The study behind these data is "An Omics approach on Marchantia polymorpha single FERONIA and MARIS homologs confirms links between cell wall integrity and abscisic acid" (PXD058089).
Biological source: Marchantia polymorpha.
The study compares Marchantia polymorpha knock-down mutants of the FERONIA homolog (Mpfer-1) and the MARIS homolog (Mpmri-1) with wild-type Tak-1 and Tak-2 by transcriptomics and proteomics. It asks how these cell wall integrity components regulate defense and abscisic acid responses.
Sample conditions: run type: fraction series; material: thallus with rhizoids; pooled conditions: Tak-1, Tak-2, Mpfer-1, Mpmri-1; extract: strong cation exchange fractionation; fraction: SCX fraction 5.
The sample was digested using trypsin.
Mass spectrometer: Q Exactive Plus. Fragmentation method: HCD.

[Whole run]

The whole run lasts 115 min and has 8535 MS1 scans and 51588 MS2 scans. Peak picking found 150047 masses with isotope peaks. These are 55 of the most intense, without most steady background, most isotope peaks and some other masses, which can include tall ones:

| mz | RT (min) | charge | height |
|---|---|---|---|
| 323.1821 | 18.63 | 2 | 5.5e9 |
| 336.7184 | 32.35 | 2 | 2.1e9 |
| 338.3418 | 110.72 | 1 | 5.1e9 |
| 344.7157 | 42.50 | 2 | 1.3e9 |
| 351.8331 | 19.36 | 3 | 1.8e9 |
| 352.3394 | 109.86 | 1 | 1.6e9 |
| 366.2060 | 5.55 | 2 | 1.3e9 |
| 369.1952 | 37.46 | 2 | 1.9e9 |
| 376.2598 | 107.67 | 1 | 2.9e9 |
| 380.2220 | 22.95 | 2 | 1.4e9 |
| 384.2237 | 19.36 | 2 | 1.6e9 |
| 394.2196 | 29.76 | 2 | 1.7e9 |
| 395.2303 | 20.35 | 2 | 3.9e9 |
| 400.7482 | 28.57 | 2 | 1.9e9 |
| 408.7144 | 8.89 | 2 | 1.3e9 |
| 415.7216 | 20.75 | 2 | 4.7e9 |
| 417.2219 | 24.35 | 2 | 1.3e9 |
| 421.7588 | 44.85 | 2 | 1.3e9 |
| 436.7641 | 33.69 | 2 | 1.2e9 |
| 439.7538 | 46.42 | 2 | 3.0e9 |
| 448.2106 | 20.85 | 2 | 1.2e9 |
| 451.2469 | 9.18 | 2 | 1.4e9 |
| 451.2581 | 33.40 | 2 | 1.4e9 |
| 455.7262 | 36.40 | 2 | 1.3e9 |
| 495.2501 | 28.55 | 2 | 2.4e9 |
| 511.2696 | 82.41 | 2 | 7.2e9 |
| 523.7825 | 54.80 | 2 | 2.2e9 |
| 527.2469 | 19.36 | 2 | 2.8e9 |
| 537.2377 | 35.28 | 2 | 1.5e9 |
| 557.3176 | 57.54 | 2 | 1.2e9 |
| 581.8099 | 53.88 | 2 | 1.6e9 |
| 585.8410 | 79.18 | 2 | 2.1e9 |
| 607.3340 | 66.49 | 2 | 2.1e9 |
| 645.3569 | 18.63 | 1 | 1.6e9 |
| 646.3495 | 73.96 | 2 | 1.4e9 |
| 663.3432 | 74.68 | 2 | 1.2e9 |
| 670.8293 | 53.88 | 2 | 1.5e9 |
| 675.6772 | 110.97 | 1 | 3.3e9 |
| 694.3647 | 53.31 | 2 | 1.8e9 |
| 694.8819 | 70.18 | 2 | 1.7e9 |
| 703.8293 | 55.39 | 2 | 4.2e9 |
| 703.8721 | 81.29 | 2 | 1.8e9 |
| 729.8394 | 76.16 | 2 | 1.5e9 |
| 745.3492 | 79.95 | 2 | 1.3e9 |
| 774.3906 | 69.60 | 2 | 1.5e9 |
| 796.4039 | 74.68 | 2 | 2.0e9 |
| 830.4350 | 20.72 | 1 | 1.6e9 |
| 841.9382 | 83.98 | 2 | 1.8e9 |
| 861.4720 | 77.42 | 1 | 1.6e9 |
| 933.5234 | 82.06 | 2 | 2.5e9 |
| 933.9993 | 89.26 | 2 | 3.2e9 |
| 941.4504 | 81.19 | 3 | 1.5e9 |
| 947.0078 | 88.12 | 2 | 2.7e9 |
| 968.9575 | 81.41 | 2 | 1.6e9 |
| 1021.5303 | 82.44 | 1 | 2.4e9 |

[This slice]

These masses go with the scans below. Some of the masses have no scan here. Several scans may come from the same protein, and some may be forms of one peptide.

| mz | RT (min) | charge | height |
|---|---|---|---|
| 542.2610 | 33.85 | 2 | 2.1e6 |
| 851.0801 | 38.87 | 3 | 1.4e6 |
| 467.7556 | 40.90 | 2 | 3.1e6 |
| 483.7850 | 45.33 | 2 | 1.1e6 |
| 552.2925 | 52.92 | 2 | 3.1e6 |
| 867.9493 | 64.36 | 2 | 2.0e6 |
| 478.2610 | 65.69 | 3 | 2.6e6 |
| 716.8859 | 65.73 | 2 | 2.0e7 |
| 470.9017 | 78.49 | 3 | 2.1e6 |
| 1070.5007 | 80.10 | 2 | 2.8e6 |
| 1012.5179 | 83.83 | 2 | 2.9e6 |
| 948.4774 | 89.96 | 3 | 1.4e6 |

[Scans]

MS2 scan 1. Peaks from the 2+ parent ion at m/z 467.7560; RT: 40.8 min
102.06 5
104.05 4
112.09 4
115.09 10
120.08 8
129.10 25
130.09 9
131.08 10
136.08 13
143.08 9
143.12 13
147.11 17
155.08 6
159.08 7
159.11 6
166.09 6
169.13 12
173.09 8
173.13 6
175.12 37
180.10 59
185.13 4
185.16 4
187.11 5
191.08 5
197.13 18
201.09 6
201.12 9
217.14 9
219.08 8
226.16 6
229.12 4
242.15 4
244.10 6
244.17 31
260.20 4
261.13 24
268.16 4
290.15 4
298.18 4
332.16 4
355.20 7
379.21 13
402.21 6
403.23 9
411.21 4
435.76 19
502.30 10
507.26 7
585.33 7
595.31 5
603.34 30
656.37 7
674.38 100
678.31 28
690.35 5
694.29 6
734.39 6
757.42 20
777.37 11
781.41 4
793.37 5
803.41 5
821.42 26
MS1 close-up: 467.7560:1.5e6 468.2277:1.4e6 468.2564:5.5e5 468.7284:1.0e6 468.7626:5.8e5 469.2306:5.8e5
Labelled peaks: y1 at 175.12 | y2 at 290.15 | y3 at 403.23 | y4 at 502.30 | y5 at 603.34 | y6 at 674.38 | y7 at 821.42 | y7(2+) at 411.21 | b2 at 261.13 | b3 at 332.16 | y5-H2O at 585.33 | y6-H2O at 656.37 | y7-CH4SO at 757.42 | y7-H2O at 803.41 | y7-CH4SO(2+) at 379.21 | y7-H2O(2+) at 402.21 | b2-CH4SO at 197.13 | b3-CH4SO at 268.16 | precursor-CH4SO(2+) at 435.76 | imm. M at 104.05 | imm. R-NH3 at 112.09
Match: IM[+15.9949]ATVLDR 0.99

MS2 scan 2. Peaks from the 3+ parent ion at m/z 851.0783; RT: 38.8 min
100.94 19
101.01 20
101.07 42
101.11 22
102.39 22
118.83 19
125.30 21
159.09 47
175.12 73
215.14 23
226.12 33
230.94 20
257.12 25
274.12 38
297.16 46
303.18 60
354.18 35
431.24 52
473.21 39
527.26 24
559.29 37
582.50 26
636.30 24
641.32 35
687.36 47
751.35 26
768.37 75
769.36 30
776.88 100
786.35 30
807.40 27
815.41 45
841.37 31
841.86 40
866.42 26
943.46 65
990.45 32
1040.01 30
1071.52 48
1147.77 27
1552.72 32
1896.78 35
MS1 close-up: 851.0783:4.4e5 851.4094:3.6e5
Labelled peaks: y1 at 175.12 | y2 at 303.18 | y3 at 431.24 | y4 at 559.29 | y5 at 687.36 | y6 at 815.41 | y7 at 943.46 | y8 at 1071.52 | y12(2+) at 776.88 | b2 at 274.12 | b4 at 473.21 | b7 at 769.36 | y12-NH3(2+) at 768.37 | b7-H2O at 751.35 | int QP at 226.12 | int QQ at 257.12 | int AQP at 297.16 | int PQQ at 354.18 | imm. Q at 101.07 | imm. W at 159.09
Match: WSAQPAQASAPQQQQQQQQQQR isolated at M+1 0.99

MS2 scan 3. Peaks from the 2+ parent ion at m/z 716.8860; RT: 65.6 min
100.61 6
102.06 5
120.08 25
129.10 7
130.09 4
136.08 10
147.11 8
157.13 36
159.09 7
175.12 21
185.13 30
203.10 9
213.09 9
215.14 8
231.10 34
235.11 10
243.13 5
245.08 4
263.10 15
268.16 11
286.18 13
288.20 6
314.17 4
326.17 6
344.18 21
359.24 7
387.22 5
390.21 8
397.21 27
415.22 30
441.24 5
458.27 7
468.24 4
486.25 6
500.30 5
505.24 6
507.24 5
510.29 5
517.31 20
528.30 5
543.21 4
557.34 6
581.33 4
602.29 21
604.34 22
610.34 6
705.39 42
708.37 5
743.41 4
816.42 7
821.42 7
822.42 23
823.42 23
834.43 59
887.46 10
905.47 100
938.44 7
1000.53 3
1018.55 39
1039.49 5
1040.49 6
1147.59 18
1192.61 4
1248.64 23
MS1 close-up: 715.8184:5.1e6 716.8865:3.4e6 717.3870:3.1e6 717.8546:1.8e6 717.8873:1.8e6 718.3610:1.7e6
Labelled peaks: y1 at 175.12 | y2 at 288.20 | y3 at 359.24 | y5 at 517.31 | y6 at 604.34 | y7 at 705.39 | y8 at 834.43 | y9 at 905.47 | y10 at 1018.55 | y11 at 1147.59 | y12 at 1248.64 | b2 at 185.13 | b3 at 286.18 | b4 at 415.22 | b5 at 528.30 | y8-H2O at 816.42 | y9-H2O at 887.46 | y10-H2O at 1000.53 | b3-H2O at 268.16 | b4-H2O at 397.21 | b5-H2O at 510.29 | b6-H2O at 581.33 | a2 at 157.13 | a4 at 387.22 | a5 at 500.30 | precursor-NH3(2+) at 708.37 | int TE-CO at 203.10 | int TE-H2O at 213.09 | int IT at 215.14 | int TE at 231.10 | int EL at 243.13 | int ELA at 314.17 | int ITE-H2O at 326.17 | int ITE at 344.18 | imm. E at 102.06
Match: AITELAETSGTALR 0.99

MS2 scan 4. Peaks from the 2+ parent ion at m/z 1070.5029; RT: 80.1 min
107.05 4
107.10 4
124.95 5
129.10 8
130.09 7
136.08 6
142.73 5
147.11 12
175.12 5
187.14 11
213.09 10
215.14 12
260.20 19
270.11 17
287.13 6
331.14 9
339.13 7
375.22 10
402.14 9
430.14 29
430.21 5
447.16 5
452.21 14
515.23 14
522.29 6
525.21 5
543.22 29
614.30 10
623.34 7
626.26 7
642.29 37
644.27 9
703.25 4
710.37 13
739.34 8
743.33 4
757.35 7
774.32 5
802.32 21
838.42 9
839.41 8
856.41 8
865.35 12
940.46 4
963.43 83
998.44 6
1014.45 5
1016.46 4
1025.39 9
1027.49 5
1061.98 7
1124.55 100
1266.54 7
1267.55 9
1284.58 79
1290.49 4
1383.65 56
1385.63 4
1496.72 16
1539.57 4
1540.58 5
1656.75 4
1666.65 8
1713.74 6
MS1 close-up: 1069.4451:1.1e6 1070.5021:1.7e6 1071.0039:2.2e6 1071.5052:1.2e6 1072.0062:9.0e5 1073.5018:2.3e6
Labelled peaks: y1 at 147.11 | y2 at 260.20 | y3 at 375.22 | y4 at 522.29 | y5 at 623.34 | y6 at 710.37 | y7 at 839.41 | y8 at 940.46 | y9 at 1027.49 | y10 at 1124.55 | y11 at 1284.58 | y12 at 1383.65 | y13 at 1496.72 | y14 at 1656.75 | y17(2+) at 963.43 | b2 at 215.14 | b6 at 644.27 | b7 at 757.35 | b8 at 856.41 | b9 at 1016.46 | y1-H2O at 129.10 | y1-NH3 at 130.09 | y11-NH3 at 1267.55 | b6-H2O at 626.26 | b7-H2O at 739.34 | b8-H2O at 838.42 | b9-H2O at 998.44 | a2 at 187.14 | precursor-NH3(2+) at 1061.98 | int PD at 213.09 | int PDG at 270.11 | int GC[+57.0215]I at 331.14 | int PDGC[+57.0215] at 430.14 | int GC[+57.0215]IV at 430.21 | int PDGC[+57.0215]I at 543.22 | int PDGC[+57.0215]IV at 642.29
Match: LTPDGC[+57.0215]IVC[+57.0215]PSTESTFDLK 0.99

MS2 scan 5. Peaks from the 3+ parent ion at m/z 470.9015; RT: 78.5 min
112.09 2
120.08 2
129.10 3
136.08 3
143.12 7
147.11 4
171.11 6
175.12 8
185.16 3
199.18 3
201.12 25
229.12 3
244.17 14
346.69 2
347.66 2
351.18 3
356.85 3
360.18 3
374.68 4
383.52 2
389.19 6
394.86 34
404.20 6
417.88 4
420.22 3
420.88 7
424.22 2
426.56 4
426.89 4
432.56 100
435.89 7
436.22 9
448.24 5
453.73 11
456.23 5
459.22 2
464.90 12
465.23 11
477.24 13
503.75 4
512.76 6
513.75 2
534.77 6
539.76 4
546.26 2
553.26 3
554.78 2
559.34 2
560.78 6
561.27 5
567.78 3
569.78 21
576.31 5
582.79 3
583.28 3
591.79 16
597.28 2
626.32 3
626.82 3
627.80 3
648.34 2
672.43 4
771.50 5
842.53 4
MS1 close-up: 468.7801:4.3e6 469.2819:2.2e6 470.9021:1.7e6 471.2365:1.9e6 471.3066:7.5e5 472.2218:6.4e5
Labelled peaks: no assignments
Match: no peptide assigned

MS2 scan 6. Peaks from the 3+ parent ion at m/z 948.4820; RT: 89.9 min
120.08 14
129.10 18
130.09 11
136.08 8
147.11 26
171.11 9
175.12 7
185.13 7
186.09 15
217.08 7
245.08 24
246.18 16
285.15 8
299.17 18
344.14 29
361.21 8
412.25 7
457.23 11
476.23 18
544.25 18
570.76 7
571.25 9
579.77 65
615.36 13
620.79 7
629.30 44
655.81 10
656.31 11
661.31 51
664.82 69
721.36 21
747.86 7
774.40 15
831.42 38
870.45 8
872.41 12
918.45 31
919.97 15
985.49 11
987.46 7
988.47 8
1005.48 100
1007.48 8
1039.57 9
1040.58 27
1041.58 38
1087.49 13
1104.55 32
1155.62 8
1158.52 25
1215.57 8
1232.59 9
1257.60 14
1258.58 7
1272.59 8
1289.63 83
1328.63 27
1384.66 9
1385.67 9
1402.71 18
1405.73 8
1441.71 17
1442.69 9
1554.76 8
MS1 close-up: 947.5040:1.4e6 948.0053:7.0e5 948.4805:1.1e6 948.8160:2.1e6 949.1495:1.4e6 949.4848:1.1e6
Labelled peaks: y1 at 147.11 | y2 at 246.18 | y3 at 361.21 | y4 at 476.23 | y6 at 661.31 | y7 at 774.40 | y8 at 831.42 | y9 at 918.45 | y10 at 1005.48 | y11 at 1104.55 | y13 at 1289.63 | y14 at 1402.71 | b2 at 245.08 | b3 at 344.14 | b4 at 457.23 | b10 at 1087.49 | b10(2+) at 544.25 | b11 at 1158.52 | b11(2+) at 579.77 | b12 at 1257.60 | b12(2+) at 629.30 | b13 at 1328.63 | b13(2+) at 664.82 | b14 at 1441.71 | b14(2+) at 721.36 | b17(2+) at 870.45 | b18(2+) at 919.97 | y1-H2O at 129.10 | y1-NH3 at 130.09 | y10-H2O at 987.46 | y13-NH3 at 1272.59 | b11-H2O(2+) at 570.76 | b11-NH3(2+) at 571.25 | b12-NH3(2+) at 620.79 | b13-H2O(2+) at 655.81 | b13-NH3(2+) at 656.31 | a2 at 217.08 | int AV at 171.11 | int AL at 185.13 | int NA at 186.09 | int NAV at 285.15 | int LGQ at 299.17 | int LLGQ at 412.25 | y10-H2O isotope at 988.47
Match: DEVIKDSEGNAVALLGQVSSGLGQDDVK 0.99

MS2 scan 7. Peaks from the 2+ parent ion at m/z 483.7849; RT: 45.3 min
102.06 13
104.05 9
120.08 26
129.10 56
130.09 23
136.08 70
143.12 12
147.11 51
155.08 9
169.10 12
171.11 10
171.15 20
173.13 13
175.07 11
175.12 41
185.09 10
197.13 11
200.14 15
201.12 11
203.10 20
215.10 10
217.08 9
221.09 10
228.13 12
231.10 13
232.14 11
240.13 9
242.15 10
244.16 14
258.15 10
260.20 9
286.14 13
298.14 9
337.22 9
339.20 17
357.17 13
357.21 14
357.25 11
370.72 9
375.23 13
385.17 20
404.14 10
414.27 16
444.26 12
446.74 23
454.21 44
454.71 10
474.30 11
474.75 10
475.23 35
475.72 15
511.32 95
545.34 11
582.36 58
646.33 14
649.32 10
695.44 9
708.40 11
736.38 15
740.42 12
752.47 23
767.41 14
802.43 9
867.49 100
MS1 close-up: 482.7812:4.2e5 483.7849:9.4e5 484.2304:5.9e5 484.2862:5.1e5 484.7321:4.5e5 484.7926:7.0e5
Labelled peaks: y1 at 147.11 | y2 at 244.16 | y3 at 357.25 | y4 at 414.27 | y5 at 511.32 | y8 at 867.49 | y1-H2O at 129.10 | y1-NH3 at 130.09 | a2 at 201.12 | int ENL at 357.17 | imm. E at 102.06
Match: VENLPGLPK 0.99

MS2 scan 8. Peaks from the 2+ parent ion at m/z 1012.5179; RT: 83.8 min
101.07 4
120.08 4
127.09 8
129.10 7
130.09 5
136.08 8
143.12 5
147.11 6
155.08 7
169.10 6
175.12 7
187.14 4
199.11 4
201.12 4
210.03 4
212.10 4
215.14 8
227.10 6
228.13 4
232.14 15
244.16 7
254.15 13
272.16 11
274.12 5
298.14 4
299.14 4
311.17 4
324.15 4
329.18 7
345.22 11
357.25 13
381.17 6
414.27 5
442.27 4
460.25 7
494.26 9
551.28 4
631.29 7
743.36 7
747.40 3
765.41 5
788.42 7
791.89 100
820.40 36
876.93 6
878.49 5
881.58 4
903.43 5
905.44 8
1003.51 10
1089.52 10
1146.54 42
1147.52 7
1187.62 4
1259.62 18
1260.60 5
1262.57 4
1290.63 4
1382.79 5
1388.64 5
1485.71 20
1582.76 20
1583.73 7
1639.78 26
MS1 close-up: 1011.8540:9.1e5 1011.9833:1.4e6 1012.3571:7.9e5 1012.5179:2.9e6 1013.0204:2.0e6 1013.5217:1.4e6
Labelled peaks: y1 at 175.12 | y2 at 232.14 | y3 at 345.22 | y4 at 460.25 | y7 at 788.42 | y10 at 1089.52 | y11 at 1146.54 | y12 at 1259.62 | y14 at 1485.71 | y14(2+) at 743.36 | y15 at 1582.76 | y15(2+) at 791.89 | y16 at 1639.78 | y16(2+) at 820.40 | y17(2+) at 876.93 | y18(2+) at 905.44 | b2 at 215.14 | b3 at 272.16 | b5 at 442.27 | b8 at 765.41 | b9 at 878.49 | b3-H2O at 254.15 | b8-H2O at 747.40 | a2 at 187.14 | a3 at 244.16 | a5 at 414.27 | precursor-H2O(2+) at 1003.51 | int GP-CO at 127.09 | int GP at 155.08 | int PE-CO at 199.11 | int SL at 201.12 | int PE at 227.10 | int GIG at 228.13 | int SLQ-H2O at 311.17 | int PPE at 324.15 | int SLQ at 329.18 | int GPPE at 381.17 | int PPELG at 494.26 | int PPELGG at 551.28 | imm. Q at 101.07
Match: LTGIGPPELGGEDSLQDIGR 0.99

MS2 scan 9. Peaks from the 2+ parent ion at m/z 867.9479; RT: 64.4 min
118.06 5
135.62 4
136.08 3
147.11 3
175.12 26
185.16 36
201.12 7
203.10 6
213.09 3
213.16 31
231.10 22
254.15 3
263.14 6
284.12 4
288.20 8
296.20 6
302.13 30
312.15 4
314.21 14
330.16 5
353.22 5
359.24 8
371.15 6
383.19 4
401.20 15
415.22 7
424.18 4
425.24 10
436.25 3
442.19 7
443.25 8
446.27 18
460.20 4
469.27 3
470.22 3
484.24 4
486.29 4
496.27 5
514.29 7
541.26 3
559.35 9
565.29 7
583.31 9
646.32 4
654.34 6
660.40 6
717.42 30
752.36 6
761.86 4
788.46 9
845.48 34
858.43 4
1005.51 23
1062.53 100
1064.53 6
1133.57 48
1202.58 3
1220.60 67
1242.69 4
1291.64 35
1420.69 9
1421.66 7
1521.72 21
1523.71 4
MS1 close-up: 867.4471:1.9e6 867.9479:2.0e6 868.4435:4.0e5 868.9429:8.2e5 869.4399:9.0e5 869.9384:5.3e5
Labelled peaks: y1 at 175.12 | y2 at 288.20 | y3 at 359.24 | y4 at 446.27 | y5 at 559.35 | y6 at 660.40 | y7 at 717.42 | y8 at 788.46 | y9 at 845.48 | y10 at 1005.51 | y11 at 1062.53 | y12 at 1133.57 | y13 at 1220.60 | y14 at 1291.64 | y14(2+) at 646.32 | y15 at 1420.69 | y16 at 1521.72 | b2 at 213.16 | b3 at 314.21 | b4 at 443.25 | b5 at 514.29 | y16-H2O(2+) at 752.36 | b3-H2O at 296.20 | b4-H2O at 425.24 | b5-H2O at 496.27 | b6-H2O at 583.31 | b7-H2O at 654.34 | a2 at 185.16 | a5 at 486.29 | int VT at 201.12 | int TE-CO at 203.10 | int TE-H2O at 213.09 | int TE at 231.10 | int TEA-H2O at 284.12 | int TEA at 302.13 | int VTE-H2O at 312.15 | int VTE at 330.16 | int VTEA at 401.20
Match: IVTEASAGC[+57.0215]GAGTLSAIR isolated at M+1 0.99

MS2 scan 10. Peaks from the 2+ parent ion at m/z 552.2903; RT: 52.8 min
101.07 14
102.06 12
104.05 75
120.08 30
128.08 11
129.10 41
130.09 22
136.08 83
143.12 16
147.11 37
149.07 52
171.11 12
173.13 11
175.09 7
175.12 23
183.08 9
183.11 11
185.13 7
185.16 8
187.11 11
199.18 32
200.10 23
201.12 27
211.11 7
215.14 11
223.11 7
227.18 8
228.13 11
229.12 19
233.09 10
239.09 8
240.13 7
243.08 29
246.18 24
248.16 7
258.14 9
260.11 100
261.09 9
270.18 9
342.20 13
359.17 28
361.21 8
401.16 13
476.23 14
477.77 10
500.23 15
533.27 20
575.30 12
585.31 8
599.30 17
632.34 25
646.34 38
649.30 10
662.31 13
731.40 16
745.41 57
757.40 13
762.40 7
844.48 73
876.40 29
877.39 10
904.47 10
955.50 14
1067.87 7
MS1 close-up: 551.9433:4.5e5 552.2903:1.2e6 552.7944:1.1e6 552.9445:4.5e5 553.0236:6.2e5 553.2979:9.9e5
Labelled peaks: y1 at 147.11 | y2 at 246.18 | y3 at 361.21 | y4 at 476.23 | y5 at 575.30 | y6 at 646.34 | y7 at 745.41 | y8 at 844.48 | b2 at 260.11 | b3 at 359.17 | y1-H2O at 129.10 | y1-NH3 at 130.09 | y9-NH3 at 955.50 | y9-H2O(2+) at 477.77 | b2-NH3 at 243.08 | int VA-CO at 143.12 | int VA at 171.11 | int QV at 228.13 | int VVA at 270.18 | int AVDD at 401.16 | imm. Q at 101.07 | imm. M at 104.05
Match: MQVVAVDDVK 0.99

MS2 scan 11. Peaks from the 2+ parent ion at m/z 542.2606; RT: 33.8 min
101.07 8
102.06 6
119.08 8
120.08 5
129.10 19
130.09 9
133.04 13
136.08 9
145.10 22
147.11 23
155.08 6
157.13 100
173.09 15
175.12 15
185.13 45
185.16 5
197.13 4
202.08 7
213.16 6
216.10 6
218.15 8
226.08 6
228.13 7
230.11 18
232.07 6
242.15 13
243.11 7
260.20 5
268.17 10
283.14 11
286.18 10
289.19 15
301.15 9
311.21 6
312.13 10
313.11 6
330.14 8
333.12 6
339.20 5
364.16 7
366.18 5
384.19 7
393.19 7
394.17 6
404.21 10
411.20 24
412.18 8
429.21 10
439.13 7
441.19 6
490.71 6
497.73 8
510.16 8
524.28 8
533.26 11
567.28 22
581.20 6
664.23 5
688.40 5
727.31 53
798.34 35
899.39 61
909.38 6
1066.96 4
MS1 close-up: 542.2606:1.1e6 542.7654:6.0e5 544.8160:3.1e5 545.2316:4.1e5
Labelled peaks: y1 at 147.11 | y2 at 218.15 | y3 at 289.19 | y4 at 404.21 | y5 at 567.28 | y6 at 727.31 | y6(2+) at 364.16 | y7 at 798.34 | y8 at 899.39 | b2 at 185.13 | b3 at 286.18 | y1-H2O at 129.10 | y1-NH3 at 130.09 | y8-H2O(2+) at 441.19 | y9-H2O(2+) at 497.73 | b3-H2O at 268.17 | b4-H2O at 339.20 | a2 at 157.13 | precursor-H2O(2+) at 533.26 | int TA-CO at 145.10 | int TA-H2O at 155.08 | int TA at 173.09 | int AC[+57.0215] at 232.07 | int TAC[+57.0215] at 333.12 | int C[+57.0215]YD at 439.13 | int AC[+57.0215]YD at 510.16 | imm. C(cam) at 133.04 | imm. Y at 136.08
Match: ALTAC[+57.0215]YDAAK 0.99

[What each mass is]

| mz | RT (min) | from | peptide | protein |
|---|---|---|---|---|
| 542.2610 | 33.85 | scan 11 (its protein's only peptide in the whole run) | ALTAC[+57.0215]YDAAK | DUF676 domain-containing protein (A0A176VXQ8) (rests on one peptide) |
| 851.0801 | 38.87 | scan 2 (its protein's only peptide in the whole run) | WSAQPAQASAPQQQQQQQQQQR isolated at M+1 | DELLA protein (A0A176WMQ0) (rests on one peptide) |
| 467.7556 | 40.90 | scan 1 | IM[+15.9949]ATVLDR | glycerol-3-phosphate 1-O-acyltransferase (A0A176VTE1) |
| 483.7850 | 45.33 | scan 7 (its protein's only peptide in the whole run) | VENLPGLPK | Uncharacterized protein (A0A2R6VXU7) (rests on one peptide) |
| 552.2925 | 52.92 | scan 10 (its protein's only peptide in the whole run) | MQVVAVDDVK | Bet v I/Major latex protein domain-containing protein (A0A176W055) (rests on one peptide) |
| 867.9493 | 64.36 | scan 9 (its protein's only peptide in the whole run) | IVTEASAGC[+57.0215]GAGTLSAIR isolated at M+1 | DUF676 domain-containing protein (A0A176VXQ8) (rests on one peptide) |
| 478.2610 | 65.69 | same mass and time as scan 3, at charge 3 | AITELAETSGTALR | glycerol-3-phosphate 1-O-acyltransferase (A0A176VTE1) |
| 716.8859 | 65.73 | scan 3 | AITELAETSGTALR | glycerol-3-phosphate 1-O-acyltransferase (A0A176VTE1) |
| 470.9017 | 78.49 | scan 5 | no label | - |
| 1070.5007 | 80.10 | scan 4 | LTPDGC[+57.0215]IVC[+57.0215]PSTESTFDLK | Rieske domain-containing protein (A0A176VST2) |
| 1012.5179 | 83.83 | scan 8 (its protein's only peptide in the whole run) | LTGIGPPELGGEDSLQDIGR | DELLA protein (A0A176WMQ0) (rests on one peptide) |
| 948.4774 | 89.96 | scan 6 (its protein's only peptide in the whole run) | DEVIKDSEGNAVALLGQVSSGLGQDDVK | 3-dehydroquinate synthase (A0A176VGW9) (rests on one peptide) |

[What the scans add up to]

- Scans 1 and 3: 2 peptides of glycerol-3-phosphate 1-O-acyltransferase (AXG93_2402s1280, A0A176VTE1). These scans cover residues 78-91 and 176-183 of its 496 residues.
- Scans 2 and 8: 2 peptides of DELLA protein (AXG93_4875s1370, A0A176WMQ0). These scans cover residues 443-464 and 634-653 of its 852 residues.
- Scans 9 and 11: 2 peptides of DUF676 domain-containing protein (AXG93_2036s1030, A0A176VXQ8). These scans cover residues 84-93 and 257-274 of its 375 residues.